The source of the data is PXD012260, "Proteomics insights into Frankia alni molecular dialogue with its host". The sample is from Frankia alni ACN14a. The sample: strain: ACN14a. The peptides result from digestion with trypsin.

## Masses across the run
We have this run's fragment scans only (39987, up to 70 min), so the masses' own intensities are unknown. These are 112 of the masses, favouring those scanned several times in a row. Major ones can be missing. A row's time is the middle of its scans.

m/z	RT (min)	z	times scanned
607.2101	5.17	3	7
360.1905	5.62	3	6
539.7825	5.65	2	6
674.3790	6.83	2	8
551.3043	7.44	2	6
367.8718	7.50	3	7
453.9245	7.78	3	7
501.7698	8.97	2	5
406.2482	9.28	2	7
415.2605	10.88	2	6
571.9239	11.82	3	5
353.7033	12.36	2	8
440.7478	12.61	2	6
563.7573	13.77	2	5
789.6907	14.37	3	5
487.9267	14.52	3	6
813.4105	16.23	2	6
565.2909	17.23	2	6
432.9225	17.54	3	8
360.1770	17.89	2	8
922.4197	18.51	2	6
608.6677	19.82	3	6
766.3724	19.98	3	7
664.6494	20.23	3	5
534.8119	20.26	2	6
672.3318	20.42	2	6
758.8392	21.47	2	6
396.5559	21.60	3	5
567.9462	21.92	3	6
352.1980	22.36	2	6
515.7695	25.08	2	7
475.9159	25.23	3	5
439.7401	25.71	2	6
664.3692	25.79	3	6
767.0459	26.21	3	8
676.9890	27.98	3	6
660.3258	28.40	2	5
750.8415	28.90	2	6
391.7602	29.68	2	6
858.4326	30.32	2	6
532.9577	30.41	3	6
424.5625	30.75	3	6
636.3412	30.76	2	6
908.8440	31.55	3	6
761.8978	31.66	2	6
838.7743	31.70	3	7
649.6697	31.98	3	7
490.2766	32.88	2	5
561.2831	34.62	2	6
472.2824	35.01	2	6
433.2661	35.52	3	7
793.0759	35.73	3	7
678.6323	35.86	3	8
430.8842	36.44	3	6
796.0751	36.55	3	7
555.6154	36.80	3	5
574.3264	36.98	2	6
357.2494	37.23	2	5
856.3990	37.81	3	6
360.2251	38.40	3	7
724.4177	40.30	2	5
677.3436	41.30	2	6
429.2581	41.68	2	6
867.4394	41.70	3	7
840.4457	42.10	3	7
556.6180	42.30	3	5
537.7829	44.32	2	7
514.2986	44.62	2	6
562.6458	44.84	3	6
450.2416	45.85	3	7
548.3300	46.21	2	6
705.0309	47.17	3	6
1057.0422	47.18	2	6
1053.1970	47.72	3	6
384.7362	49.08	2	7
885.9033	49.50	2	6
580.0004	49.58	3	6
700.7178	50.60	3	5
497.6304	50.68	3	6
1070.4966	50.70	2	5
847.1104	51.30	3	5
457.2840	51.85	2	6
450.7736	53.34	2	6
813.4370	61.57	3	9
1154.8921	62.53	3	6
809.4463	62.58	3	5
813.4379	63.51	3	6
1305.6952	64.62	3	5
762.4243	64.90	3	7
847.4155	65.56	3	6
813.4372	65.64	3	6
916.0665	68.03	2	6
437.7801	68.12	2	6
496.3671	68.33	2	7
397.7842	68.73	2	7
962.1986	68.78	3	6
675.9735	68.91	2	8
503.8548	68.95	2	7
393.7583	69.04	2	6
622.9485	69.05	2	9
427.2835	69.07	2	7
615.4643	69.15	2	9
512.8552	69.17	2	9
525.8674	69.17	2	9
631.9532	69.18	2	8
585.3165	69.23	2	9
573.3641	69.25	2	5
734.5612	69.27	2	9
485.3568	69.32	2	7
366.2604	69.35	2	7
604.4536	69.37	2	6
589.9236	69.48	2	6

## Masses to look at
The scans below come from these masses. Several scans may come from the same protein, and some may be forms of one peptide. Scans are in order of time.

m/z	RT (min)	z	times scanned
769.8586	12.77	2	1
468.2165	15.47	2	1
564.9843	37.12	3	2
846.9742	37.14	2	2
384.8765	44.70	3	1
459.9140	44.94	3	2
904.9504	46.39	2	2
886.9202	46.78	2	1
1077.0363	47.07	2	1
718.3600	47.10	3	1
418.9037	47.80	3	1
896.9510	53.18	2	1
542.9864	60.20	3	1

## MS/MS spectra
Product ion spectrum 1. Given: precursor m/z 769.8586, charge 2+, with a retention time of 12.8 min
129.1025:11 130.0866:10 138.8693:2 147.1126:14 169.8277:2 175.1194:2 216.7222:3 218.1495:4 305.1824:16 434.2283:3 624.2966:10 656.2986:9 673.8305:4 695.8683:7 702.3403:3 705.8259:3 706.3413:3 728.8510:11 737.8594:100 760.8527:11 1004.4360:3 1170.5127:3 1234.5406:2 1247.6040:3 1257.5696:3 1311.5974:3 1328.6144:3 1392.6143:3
Fragment assignments: {"129.1025": "y1-H2O", "130.0866": "y1-NH3", "147.1126": "y1", "218.1495": "y2", "305.1824": "y3", "434.2283": "y4", "624.2966": "y12-CH4SO++", "656.2986": "y12++", "673.8305": "y13-CH4SO++", "705.8259": "y13++", "737.8594": "precursor-CH4SO++", "760.8527": "precursor-H2O++", "1004.4360": "b10", "1234.5406": "b12", "1257.5696": "b13-CH4SO", "1311.5974": "y12", "1328.6144": "b14-CH4SO", "1392.6143": "b14"}
Candidate sequences:
- AGVGSEEM[+15.9949]RATESAK: 99%

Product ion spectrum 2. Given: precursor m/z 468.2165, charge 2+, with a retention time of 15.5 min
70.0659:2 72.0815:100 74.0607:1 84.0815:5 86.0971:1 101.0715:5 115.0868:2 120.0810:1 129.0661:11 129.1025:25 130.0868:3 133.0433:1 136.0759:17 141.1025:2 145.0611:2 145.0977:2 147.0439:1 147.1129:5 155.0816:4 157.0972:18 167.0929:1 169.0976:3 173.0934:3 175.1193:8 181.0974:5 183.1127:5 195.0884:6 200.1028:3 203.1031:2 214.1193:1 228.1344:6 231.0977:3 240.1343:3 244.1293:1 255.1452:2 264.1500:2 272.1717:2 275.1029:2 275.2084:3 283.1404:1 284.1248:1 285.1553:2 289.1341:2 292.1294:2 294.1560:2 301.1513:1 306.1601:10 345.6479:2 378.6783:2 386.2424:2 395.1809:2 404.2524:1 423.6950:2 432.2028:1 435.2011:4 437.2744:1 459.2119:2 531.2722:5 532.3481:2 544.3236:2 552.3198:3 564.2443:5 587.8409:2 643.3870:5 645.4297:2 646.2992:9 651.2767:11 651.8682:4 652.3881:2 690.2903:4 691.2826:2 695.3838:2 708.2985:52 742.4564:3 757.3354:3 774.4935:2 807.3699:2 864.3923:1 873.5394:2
Fragment assignments: {"72.0815": "immonium V", "101.0715": "a2", "129.0661": "b2", "145.0611": "GS internal", "175.1193": "y1", "214.1193": "GVG internal", "228.1344": "b3", "244.1293": "VGS internal", "285.1553": "b4", "289.1341": "y2-NH3", "301.1513": "GVGS internal", "306.1601": "y2", "345.6479": "y6-H2O++", "395.1809": "y7-H2O++", "423.6950": "y8-H2O++", "435.2011": "y3", "459.2119": "precursor-H2O++", "564.2443": "y4", "651.2767": "y5", "690.2903": "y6-H2O", "708.2985": "y6", "807.3699": "y7", "864.3923": "y8"}
Candidate sequences:
- AGVGSEEMR: 99%
Probably co-isolated: VGAATEVELKEKK, 3+, precursor 467.94. Ions: y1 147.1129, b2 157.0972, y2 275.2084, y3 404.2524, y4 532.3481, y5 645.4297, y7 873.5394

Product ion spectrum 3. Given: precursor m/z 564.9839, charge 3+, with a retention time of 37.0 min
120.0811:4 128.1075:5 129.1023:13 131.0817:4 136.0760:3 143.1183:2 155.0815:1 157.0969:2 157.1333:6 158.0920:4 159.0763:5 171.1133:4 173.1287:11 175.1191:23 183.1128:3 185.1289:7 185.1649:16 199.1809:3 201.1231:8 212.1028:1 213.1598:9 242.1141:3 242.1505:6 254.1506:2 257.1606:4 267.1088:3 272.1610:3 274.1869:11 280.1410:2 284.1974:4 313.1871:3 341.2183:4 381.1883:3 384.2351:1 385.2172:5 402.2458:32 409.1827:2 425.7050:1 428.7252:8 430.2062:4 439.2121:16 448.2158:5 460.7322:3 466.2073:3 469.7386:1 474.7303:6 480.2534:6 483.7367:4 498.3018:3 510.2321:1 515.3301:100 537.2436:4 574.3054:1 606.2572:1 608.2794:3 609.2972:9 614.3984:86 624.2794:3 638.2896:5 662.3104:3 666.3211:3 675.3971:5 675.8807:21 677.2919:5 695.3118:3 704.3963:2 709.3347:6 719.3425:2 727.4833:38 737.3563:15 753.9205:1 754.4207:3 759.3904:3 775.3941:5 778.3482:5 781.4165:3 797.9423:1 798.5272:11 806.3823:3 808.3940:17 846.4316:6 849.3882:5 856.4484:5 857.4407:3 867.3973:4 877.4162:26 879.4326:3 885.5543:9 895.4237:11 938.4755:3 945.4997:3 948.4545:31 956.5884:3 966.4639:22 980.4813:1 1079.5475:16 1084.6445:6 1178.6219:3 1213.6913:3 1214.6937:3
Fragment assignments: {"131.0817": "AS-CO internal", "157.1333": "AL-CO internal", "158.0920": "y1-NH3", "159.0763": "AS internal", "173.1287": "a2", "175.1191": "y1", "183.1128": "b2-H2O", "185.1289": "AL internal", "185.1649": "LV-CO internal", "201.1231": "b2", "213.1598": "LV internal", "242.1505": "LQ internal", "254.1506": "b3-H2O", "257.1606": "y2-NH3", "267.1088": "HE internal", "272.1610": "b3", "274.1869": "y2", "280.1410": "AAH internal", "284.1974": "ALV internal", "341.2183": "VLQ internal", "381.1883": "TAAH internal", "384.2351": "y3-H2O", "385.2172": "y3-NH3", "402.2458": "y3", "409.1827": "AAHE internal", "439.2121": "b10-H2O++", "448.2158": "b10++", "474.7303": "b11-H2O++", "480.2534": "b5", "483.7367": "b11++", "498.3018": "y4-NH3", "515.3301": "y4", "609.2972": "b6", "614.3984": "y5", "666.3211": "b7", "675.8807": "y13++", "719.3425": "b8-H2O", "727.4833": "y6", "737.3563": "b8", "798.5272": "y7", "808.3940": "b9", "877.4162": "b10-H2O", "885.5543": "y8", "895.4237": "b10", "938.4755": "a11", "948.4545": "b11-H2O", "956.5884": "y9", "966.4639": "b11", "1079.5475": "b12", "1084.6445": "y11", "1178.6219": "b13", "1213.6913": "y12", "1214.6937": "y12 iso1"}
Candidate sequences:
- VTAAHEGAASALVLQVR: 99%

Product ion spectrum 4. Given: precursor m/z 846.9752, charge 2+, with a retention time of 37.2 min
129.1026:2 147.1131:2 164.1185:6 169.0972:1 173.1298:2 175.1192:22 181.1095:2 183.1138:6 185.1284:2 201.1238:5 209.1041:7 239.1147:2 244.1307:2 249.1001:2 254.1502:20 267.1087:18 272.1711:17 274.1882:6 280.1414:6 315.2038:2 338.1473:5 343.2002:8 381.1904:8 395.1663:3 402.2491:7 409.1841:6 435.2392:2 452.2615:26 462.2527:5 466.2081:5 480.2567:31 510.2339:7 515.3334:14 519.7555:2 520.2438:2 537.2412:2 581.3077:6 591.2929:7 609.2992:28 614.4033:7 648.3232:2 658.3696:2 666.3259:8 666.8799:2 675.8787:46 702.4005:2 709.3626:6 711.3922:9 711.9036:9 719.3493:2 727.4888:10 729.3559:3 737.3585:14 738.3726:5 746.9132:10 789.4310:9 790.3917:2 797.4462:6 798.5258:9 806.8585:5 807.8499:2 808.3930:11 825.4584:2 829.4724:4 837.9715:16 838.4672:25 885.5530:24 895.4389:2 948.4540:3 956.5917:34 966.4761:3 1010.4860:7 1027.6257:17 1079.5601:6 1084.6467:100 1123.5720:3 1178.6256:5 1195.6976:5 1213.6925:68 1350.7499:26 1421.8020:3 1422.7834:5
The same neutral mass as scan 3, in a different charge state and at about the same time. Shared peaks include scan 3's y5, y6, y7, y8, y9, y11, y12 and y13++.
Fragment assignments: {"173.1298": "a2", "175.1192": "y1", "181.1095": "AH-CO internal", "183.1138": "b2-H2O", "185.1284": "AL internal", "201.1238": "b2", "209.1041": "AH internal", "239.1147": "HE-CO internal", "244.1307": "TAA internal", "249.1001": "HE-H2O internal", "254.1502": "b3-H2O", "267.1087": "HE internal", "274.1882": "y2", "280.1414": "AAH internal", "315.2038": "a4", "338.1473": "AHE internal", "343.2002": "b4", "381.1904": "TAAH internal", "395.1663": "AHEG internal", "402.2491": "y3", "409.1841": "AAHE internal", "452.2615": "a5", "462.2527": "b5-H2O", "480.2567": "b5", "515.3334": "y4", "581.3077": "a6", "591.2929": "b6-H2O", "609.2992": "b6", "614.4033": "y5", "666.3259": "b7", "666.8799": "y13-H2O++", "675.8787": "y13++", "702.4005": "y14-H2O++", "709.3626": "a8", "711.3922": "y14++", "719.3493": "b8-H2O", "727.4888": "y6", "737.3585": "b8", "746.9132": "y15++", "790.3917": "b9-H2O", "797.4462": "y16++", "798.5258": "y7", "808.3930": "b9", "837.9715": "precursor-H2O++", "838.4672": "precursor-NH3++", "885.5530": "y8", "895.4389": "b10", "948.4540": "b11-H2O", "956.5917": "y9", "966.4761": "b11", "1027.6257": "y10", "1079.5601": "b12", "1084.6467": "y11", "1178.6256": "b13", "1195.6976": "y12-H2O", "1213.6925": "y12", "1350.7499": "y13", "1421.8020": "y14"}
Candidate sequences:
- VTAAHEGAASALVLQVR: 99%

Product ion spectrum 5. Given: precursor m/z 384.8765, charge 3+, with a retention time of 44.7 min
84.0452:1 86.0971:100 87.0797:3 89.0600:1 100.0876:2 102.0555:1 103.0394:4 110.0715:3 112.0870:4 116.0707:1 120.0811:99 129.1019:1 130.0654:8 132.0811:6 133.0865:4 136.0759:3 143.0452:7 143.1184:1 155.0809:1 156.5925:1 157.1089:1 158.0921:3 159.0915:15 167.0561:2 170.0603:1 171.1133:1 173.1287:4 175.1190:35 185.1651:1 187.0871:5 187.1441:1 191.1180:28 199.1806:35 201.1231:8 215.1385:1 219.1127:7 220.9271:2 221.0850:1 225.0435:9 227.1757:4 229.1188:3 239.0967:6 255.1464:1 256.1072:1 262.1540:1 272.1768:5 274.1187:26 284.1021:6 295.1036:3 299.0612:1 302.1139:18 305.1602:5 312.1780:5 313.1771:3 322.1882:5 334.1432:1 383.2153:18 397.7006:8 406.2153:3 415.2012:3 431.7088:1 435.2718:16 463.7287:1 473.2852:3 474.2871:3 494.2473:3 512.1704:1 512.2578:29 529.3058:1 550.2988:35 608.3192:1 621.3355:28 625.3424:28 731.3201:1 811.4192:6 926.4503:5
Fragment assignments: {"84.0452": "immonium E-H2O", "86.0971": "immonium L/I", "102.0555": "immonium E", "110.0715": "immonium H", "112.0870": "immonium R-NH3", "156.5925": "y2++", "157.1089": "y1-H2O", "158.0921": "y1-NH3", "159.0915": "immonium W", "175.1190": "y1", "199.1806": "a2", "201.1231": "ID-CO internal", "227.1757": "b2", "229.1188": "ID internal", "274.1187": "DW-CO internal", "302.1139": "DW internal", "312.1780": "y2", "313.1771": "y5++", "383.2153": "y3", "397.7006": "y6-NH3++", "406.2153": "y6++", "415.2012": "IDW internal", "463.7287": "y7++", "494.2473": "y4-H2O", "512.2578": "y4", "608.3192": "y5-NH3", "625.3424": "y5", "811.4192": "y6", "926.4503": "y7"}
Candidate sequences:
- LIDWLEAHR: 99%

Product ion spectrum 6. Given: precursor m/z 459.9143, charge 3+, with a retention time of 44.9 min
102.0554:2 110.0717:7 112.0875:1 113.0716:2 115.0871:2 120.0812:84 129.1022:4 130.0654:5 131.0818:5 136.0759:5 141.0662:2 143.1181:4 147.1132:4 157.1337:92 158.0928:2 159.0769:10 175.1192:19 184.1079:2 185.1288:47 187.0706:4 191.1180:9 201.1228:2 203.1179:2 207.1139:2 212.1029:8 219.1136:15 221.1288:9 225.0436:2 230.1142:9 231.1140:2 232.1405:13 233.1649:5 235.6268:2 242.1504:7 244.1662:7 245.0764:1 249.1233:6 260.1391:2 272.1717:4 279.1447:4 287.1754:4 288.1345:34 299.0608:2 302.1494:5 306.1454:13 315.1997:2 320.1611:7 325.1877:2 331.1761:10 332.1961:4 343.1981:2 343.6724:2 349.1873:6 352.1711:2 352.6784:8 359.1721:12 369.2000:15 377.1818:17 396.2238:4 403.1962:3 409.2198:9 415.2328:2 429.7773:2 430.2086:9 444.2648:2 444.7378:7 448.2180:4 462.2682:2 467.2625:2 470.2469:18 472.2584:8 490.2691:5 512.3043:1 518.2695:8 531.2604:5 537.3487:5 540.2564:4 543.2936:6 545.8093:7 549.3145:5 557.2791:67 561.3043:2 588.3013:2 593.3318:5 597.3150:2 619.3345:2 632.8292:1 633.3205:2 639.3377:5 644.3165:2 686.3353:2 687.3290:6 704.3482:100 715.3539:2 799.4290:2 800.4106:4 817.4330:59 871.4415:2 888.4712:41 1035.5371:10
Fragment assignments: {"110.0717": "immonium H", "112.0875": "immonium R-NH3", "120.0812": "immonium F", "131.0818": "GT-CO internal", "141.0662": "GT-H2O internal", "157.1337": "a2", "158.0928": "y1-NH3", "159.0769": "GT internal", "175.1192": "y1", "185.1288": "b2", "191.1180": "FA-CO internal", "212.1029": "AGT-H2O internal", "219.1136": "FA internal", "221.1288": "TF-CO internal", "230.1142": "AGT internal", "231.1140": "TF-H2O internal", "232.1405": "y2", "235.6268": "y4++", "242.1504": "b3", "249.1233": "TF internal", "279.1447": "y5++", "288.1345": "GTF-H2O internal", "302.1494": "TFA-H2O internal", "306.1454": "GTF internal", "320.1611": "TFA internal", "325.1877": "b4-H2O", "332.1961": "FAL internal", "343.1981": "b4", "343.6724": "y6-H2O++", "352.1711": "y3-NH3", "352.6784": "y6++", "369.2000": "y3", "377.1818": "AGTF internal", "409.2198": "y7++", "444.7378": "y8++", "462.2682": "a5", "470.2469": "y4", "472.2584": "b5-H2O", "490.2691": "b5", "518.2695": "y9++", "540.2564": "y5-NH3", "543.2936": "b6-H2O", "557.2791": "y5", "561.3043": "b6", "588.3013": "y11-H2O++", "632.8292": "y12++", "686.3353": "y6-H2O", "687.3290": "y6-NH3", "704.3482": "y6", "799.4290": "y7-H2O", "800.4106": "y7-NH3", "817.4330": "y7", "871.4415": "y8-NH3", "888.4712": "y8", "1035.5371": "y9"}
Candidate sequences:
- LAGTFALFSTHGR: 99%

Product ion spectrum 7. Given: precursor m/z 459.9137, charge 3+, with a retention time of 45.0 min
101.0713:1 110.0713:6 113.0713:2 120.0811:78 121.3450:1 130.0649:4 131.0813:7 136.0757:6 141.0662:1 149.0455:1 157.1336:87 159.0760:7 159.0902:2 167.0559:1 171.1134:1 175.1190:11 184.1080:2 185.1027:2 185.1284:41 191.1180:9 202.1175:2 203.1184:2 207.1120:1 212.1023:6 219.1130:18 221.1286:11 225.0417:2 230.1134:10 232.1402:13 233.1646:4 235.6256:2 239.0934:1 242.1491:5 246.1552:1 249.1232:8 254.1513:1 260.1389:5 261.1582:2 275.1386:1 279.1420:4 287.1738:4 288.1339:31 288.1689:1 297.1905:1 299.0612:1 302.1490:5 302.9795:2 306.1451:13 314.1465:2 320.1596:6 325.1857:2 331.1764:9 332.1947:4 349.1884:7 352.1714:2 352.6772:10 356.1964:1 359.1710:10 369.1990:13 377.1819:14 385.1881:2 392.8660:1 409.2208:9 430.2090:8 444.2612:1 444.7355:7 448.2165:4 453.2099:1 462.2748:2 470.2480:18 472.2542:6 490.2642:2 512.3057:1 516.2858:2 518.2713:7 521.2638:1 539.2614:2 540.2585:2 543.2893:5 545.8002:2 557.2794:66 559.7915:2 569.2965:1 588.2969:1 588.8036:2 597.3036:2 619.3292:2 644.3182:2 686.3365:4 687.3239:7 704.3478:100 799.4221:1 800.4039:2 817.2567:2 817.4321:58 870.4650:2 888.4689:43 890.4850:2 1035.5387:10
The same precursor as scan 6 and at about the same time. Recurring here: scan 6's y6, y6++, y7, y7++, y8, y8++, y9 and y9++.
Fragment assignments: {"110.0713": "immonium H", "120.0811": "immonium F", "131.0813": "GT-CO internal", "141.0662": "GT-H2O internal", "157.1336": "a2", "159.0760": "GT internal", "175.1190": "y1", "185.1027": "y3++", "185.1284": "b2", "191.1180": "FA-CO internal", "212.1023": "AGT-H2O internal", "219.1130": "FA internal", "221.1286": "TF-CO internal", "230.1134": "AGT internal", "232.1402": "y2", "233.1646": "LF-CO internal", "235.6256": "y4++", "242.1491": "b3", "249.1232": "TF internal", "261.1582": "LF internal", "279.1420": "y5++", "288.1339": "GTF-H2O internal", "302.1490": "TFA-H2O internal", "306.1451": "GTF internal", "320.1596": "TFA internal", "325.1857": "b4-H2O", "332.1947": "FAL internal", "352.1714": "y3-NH3", "352.6772": "y6++", "369.1990": "y3", "377.1819": "AGTF internal", "409.2208": "y7++", "444.7355": "y8++", "470.2480": "y4", "472.2542": "b5-H2O", "490.2642": "b5", "518.2713": "y9++", "539.2614": "y5-H2O", "540.2585": "y5-NH3", "543.2893": "b6-H2O", "557.2794": "y5", "559.7915": "y10-H2O++", "588.2969": "y11-H2O++", "588.8036": "y11-H2O++ iso1", "597.3036": "y11++", "686.3365": "y6-H2O", "687.3239": "y6-NH3", "704.3478": "y6", "799.4221": "y7-H2O", "800.4039": "y7-NH3", "817.4321": "y7", "870.4650": "y8-H2O", "888.4689": "y8", "890.4850": "b9-H2O", "1035.5387": "y9"}
Candidate sequences:
- LAGTFALFSTHGR: 99%

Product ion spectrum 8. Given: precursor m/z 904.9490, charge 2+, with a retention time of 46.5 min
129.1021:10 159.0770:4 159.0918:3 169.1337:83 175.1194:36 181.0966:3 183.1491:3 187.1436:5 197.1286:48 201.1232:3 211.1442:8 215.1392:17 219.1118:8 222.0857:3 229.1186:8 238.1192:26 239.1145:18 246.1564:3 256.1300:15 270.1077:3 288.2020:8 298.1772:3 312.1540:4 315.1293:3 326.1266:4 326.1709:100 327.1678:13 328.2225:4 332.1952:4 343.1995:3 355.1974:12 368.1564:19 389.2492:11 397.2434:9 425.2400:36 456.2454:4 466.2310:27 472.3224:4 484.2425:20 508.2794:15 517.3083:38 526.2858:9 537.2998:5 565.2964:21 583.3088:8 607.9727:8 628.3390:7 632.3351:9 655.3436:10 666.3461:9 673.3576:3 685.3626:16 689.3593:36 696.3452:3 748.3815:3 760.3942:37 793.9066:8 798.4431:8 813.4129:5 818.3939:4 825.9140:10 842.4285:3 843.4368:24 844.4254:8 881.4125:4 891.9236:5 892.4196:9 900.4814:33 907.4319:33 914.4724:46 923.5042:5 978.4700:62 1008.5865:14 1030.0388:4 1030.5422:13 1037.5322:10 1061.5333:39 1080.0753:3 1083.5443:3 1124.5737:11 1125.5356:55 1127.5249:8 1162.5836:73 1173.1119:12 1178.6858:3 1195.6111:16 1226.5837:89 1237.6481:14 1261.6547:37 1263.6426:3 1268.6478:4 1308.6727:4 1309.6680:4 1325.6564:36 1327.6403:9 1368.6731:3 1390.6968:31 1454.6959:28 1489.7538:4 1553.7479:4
Fragment assignments: {"159.0770": "b2", "175.1194": "y1", "238.1192": "b3-H2O", "256.1300": "b3", "288.2020": "y2", "298.1772": "TPV internal", "326.1709": "PVE internal", "343.1995": "QTI internal", "355.1974": "b4", "389.2492": "y3", "425.2400": "PVEV internal", "456.2454": "a5", "466.2310": "b5-H2O", "484.2425": "b5", "517.3083": "y4", "526.2858": "PVEVT internal", "565.2964": "b6-H2O", "583.3088": "b6", "632.3351": "y5", "666.3461": "b7-H2O", "673.3576": "PVEVTF internal", "689.3593": "y6", "760.3942": "y7", "813.4129": "b8-H2O", "825.9140": "y15++", "843.4368": "y8-CH4SO", "907.4319": "y8", "914.4724": "y9-CH4SO", "978.4700": "y9", "1061.5333": "y10-CH4SO", "1125.5356": "y10", "1162.5836": "y11-CH4SO", "1226.5837": "y11", "1261.6547": "y12-CH4SO", "1325.6564": "y12", "1390.6968": "y13-CH4SO", "1454.6959": "y13", "1553.7479": "y14"}
Candidate sequences:
- GTPVEVTFAM[+15.9949]AGDQTIR: 99%
Probably co-isolated: AGADWLASHPESDLIAR, 2+, precursor 904.95. Ions: y2 246.1564, b4 315.1293, y4 472.3224, y8 900.4814, y9 1037.5322, y10 1124.5737, y11 1195.6111

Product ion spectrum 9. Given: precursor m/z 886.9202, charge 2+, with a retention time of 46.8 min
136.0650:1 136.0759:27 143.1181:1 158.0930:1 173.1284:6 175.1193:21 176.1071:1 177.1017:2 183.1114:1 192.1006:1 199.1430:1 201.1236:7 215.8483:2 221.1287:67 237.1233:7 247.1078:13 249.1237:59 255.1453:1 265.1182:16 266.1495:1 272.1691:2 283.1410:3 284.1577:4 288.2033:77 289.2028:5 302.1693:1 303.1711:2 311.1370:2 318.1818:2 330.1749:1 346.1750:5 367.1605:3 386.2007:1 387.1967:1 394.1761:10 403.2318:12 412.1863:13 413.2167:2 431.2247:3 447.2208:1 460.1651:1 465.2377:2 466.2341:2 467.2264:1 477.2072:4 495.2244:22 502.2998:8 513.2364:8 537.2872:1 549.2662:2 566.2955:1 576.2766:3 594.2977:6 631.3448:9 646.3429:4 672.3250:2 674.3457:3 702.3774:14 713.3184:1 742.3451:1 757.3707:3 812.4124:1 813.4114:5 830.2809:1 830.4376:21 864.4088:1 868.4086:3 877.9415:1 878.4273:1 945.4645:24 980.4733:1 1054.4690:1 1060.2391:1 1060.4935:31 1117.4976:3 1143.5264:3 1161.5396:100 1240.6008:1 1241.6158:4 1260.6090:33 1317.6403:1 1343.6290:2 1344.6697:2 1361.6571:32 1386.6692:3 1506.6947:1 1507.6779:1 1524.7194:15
Fragment assignments: {"136.0759": "immonium Y", "158.0930": "y1-NH3", "173.1284": "TV-CO internal", "175.1193": "y1", "183.1114": "TV-H2O internal", "201.1236": "TV internal", "221.1287": "a2", "237.1233": "YT-CO internal", "247.1078": "YT-H2O internal", "249.1237": "b2", "265.1182": "YT internal", "288.2033": "y2", "302.1693": "TVT internal", "311.1370": "FY internal", "386.2007": "y3-NH3", "394.1761": "b3-H2O", "403.2318": "y3", "412.1863": "b3", "460.1651": "TDDQ internal", "465.2377": "YTVT internal", "495.2244": "b4-H2O", "502.2998": "y4", "513.2364": "b4", "594.2977": "b5-H2O", "631.3448": "y5", "672.3250": "y12-H2O++", "702.3774": "y6", "813.4114": "y7-NH3", "830.4376": "y7", "945.4645": "y8", "1060.4935": "y9", "1143.5264": "y10-H2O", "1161.5396": "y10", "1260.6090": "y11", "1361.6571": "y12", "1524.7194": "y13"}
Candidate sequences:
- TFYTVTDDQAEVDIR: 99%

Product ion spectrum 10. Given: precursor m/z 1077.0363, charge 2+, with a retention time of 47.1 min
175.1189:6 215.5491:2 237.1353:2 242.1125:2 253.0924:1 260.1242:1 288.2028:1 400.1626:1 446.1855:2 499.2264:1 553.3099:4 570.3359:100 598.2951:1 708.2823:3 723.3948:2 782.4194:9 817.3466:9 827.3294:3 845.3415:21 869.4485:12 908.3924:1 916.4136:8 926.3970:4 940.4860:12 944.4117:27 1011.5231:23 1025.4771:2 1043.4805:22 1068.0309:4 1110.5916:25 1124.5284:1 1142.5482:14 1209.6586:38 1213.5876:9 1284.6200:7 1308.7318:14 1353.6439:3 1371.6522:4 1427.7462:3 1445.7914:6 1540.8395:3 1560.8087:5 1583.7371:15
Fragment assignments: {"175.1189": "y1", "237.1353": "HV internal", "242.1125": "b3-H2O", "253.0924": "DH internal", "260.1242": "b3", "288.2028": "y2", "400.1626": "FDH internal", "446.1855": "b5", "499.2264": "FDHV internal", "553.3099": "y5-NH3", "570.3359": "y5", "598.2951": "b12-H2O++", "708.2823": "b7", "723.3948": "y14++", "782.4194": "y7", "817.3466": "a8", "827.3294": "b8-H2O", "845.3415": "b8", "869.4485": "y8", "916.4136": "a9", "926.3970": "b9-H2O", "940.4860": "y9", "944.4117": "b9", "1011.5231": "y10", "1025.4771": "b10-H2O", "1043.4805": "b10", "1068.0309": "precursor-H2O++", "1110.5916": "y11", "1124.5284": "b11-H2O", "1142.5482": "b11", "1209.6586": "y12", "1213.5876": "b12", "1284.6200": "b13", "1308.7318": "y13", "1353.6439": "b14-H2O", "1371.6522": "b14", "1445.7914": "y14", "1560.8087": "y15", "1583.7371": "b16"}
Candidate sequences:
- STAADFDHVVVAASPDPANLR: 99%

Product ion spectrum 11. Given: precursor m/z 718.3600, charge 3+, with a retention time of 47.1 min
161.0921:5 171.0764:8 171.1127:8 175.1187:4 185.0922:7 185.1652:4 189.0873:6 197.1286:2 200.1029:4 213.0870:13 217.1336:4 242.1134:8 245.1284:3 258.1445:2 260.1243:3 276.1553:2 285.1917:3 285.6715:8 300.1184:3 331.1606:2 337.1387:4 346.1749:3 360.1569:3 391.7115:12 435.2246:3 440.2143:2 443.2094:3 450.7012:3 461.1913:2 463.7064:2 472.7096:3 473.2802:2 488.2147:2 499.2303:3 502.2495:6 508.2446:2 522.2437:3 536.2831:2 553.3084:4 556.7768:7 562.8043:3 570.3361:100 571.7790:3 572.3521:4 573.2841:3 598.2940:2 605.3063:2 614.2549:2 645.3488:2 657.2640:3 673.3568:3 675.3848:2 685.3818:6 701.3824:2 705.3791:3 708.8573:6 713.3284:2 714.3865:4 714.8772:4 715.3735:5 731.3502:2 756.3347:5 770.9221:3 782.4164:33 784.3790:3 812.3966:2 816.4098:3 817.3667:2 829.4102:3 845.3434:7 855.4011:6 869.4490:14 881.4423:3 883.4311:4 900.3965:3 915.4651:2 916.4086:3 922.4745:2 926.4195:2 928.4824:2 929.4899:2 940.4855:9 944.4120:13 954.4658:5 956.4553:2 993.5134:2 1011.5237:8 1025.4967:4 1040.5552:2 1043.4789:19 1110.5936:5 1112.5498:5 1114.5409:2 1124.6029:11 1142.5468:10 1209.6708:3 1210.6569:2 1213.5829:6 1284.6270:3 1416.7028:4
Same neutral mass as scan 10, in a different charge state and at about the same time. The peaks in common include that scan's b13, y1, y5, y7, y8, y9, y10 and y11.
Fragment assignments: {"161.0921": "a2", "171.0764": "b2-H2O", "171.1127": "VA internal", "175.1187": "y1", "185.0922": "SP internal", "189.0873": "b2", "213.0870": "PD internal", "242.1134": "b3-H2O", "260.1243": "b3", "285.6715": "y5++", "300.1184": "SPD internal", "331.1606": "b4", "391.7115": "y7++", "435.2246": "y8++", "463.7064": "b9-H2O++", "472.7096": "b9++", "473.2802": "y4", "499.2303": "FDHV internal", "522.2437": "b10++", "553.3084": "y5-NH3", "570.3361": "y5", "571.7790": "b11++", "598.2940": "b12-H2O++", "714.3865": "y14-H2O++", "714.8772": "y14-NH3++", "715.3735": "y14-NH3++ iso1", "782.4164": "y7", "845.3434": "b8", "869.4490": "y8", "922.4745": "y9-H2O", "940.4855": "y9", "944.4120": "b9", "993.5134": "y10-H2O", "1011.5237": "y10", "1043.4789": "b10", "1110.5936": "y11", "1142.5468": "b11", "1213.5829": "b12", "1284.6270": "b13"}
Candidate sequences:
- STAADFDHVVVAASPDPANLR: 99%

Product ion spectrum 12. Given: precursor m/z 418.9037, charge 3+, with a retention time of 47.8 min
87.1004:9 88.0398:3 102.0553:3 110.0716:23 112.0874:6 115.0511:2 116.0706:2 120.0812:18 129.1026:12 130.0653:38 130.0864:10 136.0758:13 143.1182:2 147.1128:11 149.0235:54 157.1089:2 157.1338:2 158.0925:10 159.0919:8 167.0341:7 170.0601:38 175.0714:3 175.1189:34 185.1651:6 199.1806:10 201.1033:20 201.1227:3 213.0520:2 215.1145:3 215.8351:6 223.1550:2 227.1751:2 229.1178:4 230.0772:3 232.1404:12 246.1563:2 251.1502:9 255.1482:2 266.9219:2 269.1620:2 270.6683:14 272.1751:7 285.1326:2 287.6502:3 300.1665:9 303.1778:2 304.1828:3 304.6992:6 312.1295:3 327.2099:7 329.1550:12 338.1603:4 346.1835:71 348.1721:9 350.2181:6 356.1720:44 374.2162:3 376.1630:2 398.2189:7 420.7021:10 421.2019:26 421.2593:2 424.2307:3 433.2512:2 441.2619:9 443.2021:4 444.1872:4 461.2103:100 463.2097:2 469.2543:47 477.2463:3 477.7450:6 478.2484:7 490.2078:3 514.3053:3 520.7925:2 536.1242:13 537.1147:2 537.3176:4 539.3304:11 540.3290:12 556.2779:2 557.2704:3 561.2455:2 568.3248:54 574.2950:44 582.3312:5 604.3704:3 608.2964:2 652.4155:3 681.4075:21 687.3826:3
Fragment assignments: {"88.0398": "immonium D", "110.0716": "immonium H", "112.0874": "immonium R-NH3", "120.0812": "immonium F", "157.1089": "y1-H2O", "158.0925": "y1-NH3", "175.1189": "y1", "199.1806": "LL-CO internal", "201.1033": "b2-H2O", "201.1227": "LD-CO internal", "215.1145": "y2-NH3", "223.1550": "HL-CO internal", "227.1751": "LL internal", "229.1178": "LD internal", "230.0772": "DN internal", "232.1404": "y2", "251.1502": "HL internal", "285.1326": "FH internal", "287.6502": "y5++", "329.1550": "y3-NH3", "338.1603": "b3-H2O", "346.1835": "y3", "350.2181": "HLV internal", "356.1720": "b3", "398.2189": "FHL internal", "441.2619": "y8-H2O++", "443.2021": "y4-H2O", "444.1872": "y4-NH3", "461.2103": "y4", "469.2543": "b4", "540.3290": "a5", "556.2779": "y5-H2O", "557.2704": "y5-NH3", "568.3248": "b5", "574.2950": "y5", "681.4075": "b6", "687.3826": "y6"}
Candidate sequences:
- AFHLVLLDNGR: 99%

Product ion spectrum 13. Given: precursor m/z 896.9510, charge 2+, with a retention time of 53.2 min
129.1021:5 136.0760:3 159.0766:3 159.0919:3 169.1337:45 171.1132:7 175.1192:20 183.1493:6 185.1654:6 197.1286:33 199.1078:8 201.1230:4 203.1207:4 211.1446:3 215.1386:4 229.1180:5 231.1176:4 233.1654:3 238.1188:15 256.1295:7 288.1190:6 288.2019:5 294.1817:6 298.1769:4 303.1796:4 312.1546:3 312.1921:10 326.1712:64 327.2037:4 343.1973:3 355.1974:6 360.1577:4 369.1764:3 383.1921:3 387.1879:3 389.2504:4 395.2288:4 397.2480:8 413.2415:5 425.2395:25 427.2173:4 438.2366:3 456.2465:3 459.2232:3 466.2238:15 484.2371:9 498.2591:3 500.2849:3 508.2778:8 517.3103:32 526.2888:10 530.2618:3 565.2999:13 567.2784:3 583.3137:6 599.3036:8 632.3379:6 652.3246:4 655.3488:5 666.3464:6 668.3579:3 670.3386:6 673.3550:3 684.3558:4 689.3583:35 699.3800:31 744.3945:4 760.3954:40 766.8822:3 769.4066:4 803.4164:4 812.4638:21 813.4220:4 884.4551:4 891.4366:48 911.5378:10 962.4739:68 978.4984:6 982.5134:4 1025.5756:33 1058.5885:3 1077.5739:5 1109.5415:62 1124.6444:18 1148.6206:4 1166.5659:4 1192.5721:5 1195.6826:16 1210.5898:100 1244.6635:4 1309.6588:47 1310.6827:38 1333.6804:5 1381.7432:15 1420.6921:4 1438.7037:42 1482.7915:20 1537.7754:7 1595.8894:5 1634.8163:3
Against scan 8, the neutral mass is about 16.00 Da lighter. Recurring here: scan 8's b6, y1, y2, y3, y4, y5, y6 and y7. Moved by the same mass: scan 8's y8 to 891.4366, y9 to 962.4739, y10 to 1109.5415, y11 to 1210.5898, y12 to 1309.6588.
Fragment assignments: {"159.0766": "b2", "169.1337": "PV-CO internal", "175.1192": "y1", "197.1286": "PV internal", "201.1230": "VT internal", "215.1386": "TI internal", "229.1180": "VE internal", "238.1188": "b3-H2O", "256.1295": "b3", "288.2019": "y2", "298.1769": "TPV internal", "326.1712": "PVE internal", "327.2037": "a4", "343.1973": "QTI internal", "355.1974": "b4", "389.2504": "y3", "425.2395": "PVEV internal", "427.2173": "TPVE internal", "456.2465": "a5", "484.2371": "b5", "500.2849": "y4-NH3", "517.3103": "y4", "526.2888": "PVEVT internal", "565.2999": "b6-H2O", "583.3137": "b6", "632.3379": "y5", "666.3464": "b7-H2O", "673.3550": "PVEVTF internal", "684.3558": "b7", "689.3583": "y6", "760.3954": "y7", "813.4220": "b8-H2O", "884.4551": "b9-H2O", "891.4366": "y8", "962.4739": "y9", "1109.5415": "y10", "1192.5721": "y11-H2O", "1210.5898": "y11", "1309.6588": "y12", "1420.6921": "y13-H2O", "1438.7037": "y13", "1537.7754": "y14", "1634.8163": "y15"}
Candidate sequences:
- GTPVEVTFAMAGDQTIR: 99%
Probably co-isolated: TPITADAVNVLPVAEAGR, 2+, precursor 897.49. Ions: b2 199.1078, y3 303.1796, b3 312.1921, b4 413.2415, b6 599.3036, b7 670.3386, y7 699.3800, b8 769.4066, y8 812.4638, y9 911.5378, y10 1025.5756, y11 1124.6444, y12 1195.6826, y14 1381.7432, y15 1482.7915

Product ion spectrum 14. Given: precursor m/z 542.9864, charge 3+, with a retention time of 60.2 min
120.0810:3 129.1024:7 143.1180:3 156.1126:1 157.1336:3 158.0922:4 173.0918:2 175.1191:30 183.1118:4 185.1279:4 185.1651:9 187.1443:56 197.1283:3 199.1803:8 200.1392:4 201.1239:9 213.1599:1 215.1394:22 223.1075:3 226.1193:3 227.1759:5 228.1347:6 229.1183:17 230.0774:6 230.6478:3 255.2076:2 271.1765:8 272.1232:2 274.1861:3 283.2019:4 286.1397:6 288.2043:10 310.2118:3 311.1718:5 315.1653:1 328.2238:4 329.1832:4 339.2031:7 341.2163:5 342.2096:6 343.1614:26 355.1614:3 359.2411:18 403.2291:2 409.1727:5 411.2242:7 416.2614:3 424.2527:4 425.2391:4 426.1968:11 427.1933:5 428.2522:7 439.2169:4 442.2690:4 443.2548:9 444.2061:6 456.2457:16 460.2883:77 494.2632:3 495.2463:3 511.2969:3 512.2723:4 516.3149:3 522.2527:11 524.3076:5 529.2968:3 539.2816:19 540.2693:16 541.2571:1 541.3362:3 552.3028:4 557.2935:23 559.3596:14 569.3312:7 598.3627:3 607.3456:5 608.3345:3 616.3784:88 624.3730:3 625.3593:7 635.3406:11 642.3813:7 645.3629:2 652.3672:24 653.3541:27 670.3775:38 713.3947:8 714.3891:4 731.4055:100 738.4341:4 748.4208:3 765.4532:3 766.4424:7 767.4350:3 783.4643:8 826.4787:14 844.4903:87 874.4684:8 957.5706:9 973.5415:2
Fragment assignments: {"157.1336": "AI-CO internal", "158.0922": "y1-NH3", "173.0918": "TA internal", "175.1191": "y1", "183.1118": "VT-H2O internal", "185.1279": "AI internal", "187.1443": "a2", "197.1283": "b2-H2O", "199.1803": "LL-CO internal", "200.1392": "NL-CO internal", "201.1239": "VT internal", "215.1394": "b2", "227.1759": "LL internal", "228.1347": "NL internal", "229.1183": "LD internal", "230.0774": "DN internal", "230.6478": "y4++", "271.1765": "y2-NH3", "272.1232": "DGV internal", "286.1397": "IDG internal", "288.2043": "y2", "310.2118": "b3-H2O", "328.2238": "b3", "329.1832": "GVTA internal", "341.2163": "NLI internal", "343.1614": "LDN internal", "359.2411": "y3", "425.2391": "b4-H2O", "443.2548": "b4", "456.2457": "LLDN internal", "460.2883": "y4", "529.2968": "a5", "539.2816": "b5-H2O", "540.2693": "b5-NH3", "557.2935": "b5", "559.3596": "y5", "598.3627": "y6-H2O", "616.3784": "y6", "642.3813": "a6", "652.3672": "b6-H2O", "653.3541": "b6-NH3", "670.3775": "b6", "713.3947": "y7-H2O", "731.4055": "y7", "765.4532": "b7-H2O", "766.4424": "b7-NH3", "783.4643": "b7", "826.4787": "y8-H2O", "844.4903": "y8", "957.5706": "y9"}
Candidate sequences:
- TLLDNLIIDGVTAIR: 99%

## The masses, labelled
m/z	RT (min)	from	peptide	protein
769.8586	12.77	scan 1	AGVGSEEM[+15.9949]RATESAK	Uncharacterized protein (Q0RDF1)
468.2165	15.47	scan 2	AGVGSEEMR	Uncharacterized protein (Q0RDF1)
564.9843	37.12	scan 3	VTAAHEGAASALVLQVR	Uncharacterized protein (Q0RDF1)
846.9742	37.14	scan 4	VTAAHEGAASALVLQVR	Uncharacterized protein (Q0RDF1)
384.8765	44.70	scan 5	LIDWLEAHR	Uncharacterized protein (Q0RSQ4)
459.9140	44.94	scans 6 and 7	LAGTFALFSTHGR	Uncharacterized protein (Q0RSQ4)
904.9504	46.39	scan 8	GTPVEVTFAM[+15.9949]AGDQTIR	Uncharacterized protein (Q0RDF1)
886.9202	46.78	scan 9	TFYTVTDDQAEVDIR	Uncharacterized protein (Q0RDF1)
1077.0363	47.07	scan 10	STAADFDHVVVAASPDPANLR	Uncharacterized protein (Q0RSQ4)
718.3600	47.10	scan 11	STAADFDHVVVAASPDPANLR	Uncharacterized protein (Q0RSQ4)
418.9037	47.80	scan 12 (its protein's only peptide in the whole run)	AFHLVLLDNGR	Fe4-S4 ferredoxin (Q0RKG6) (rests on one peptide)
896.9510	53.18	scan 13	GTPVEVTFAMAGDQTIR	Uncharacterized protein (Q0RDF1)
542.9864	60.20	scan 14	TLLDNLIIDGVTAIR	Uncharacterized protein (Q0RSQ4)

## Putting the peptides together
- Scans 1, 2, 3, 4, 8, 9 and 13: 5 peptides of Uncharacterized protein (FRAAL5893, Q0RDF1). These scans cover residues 447-461 and 495-543 of its 551 residues.
- Scans 5, 6, 7, 10, 11 and 14: 4 peptides of Uncharacterized protein (FRAAL0733, Q0RSQ4). These scans cover residues 136-144, 214-226, 253-273 and 292-306 of its 310 residues.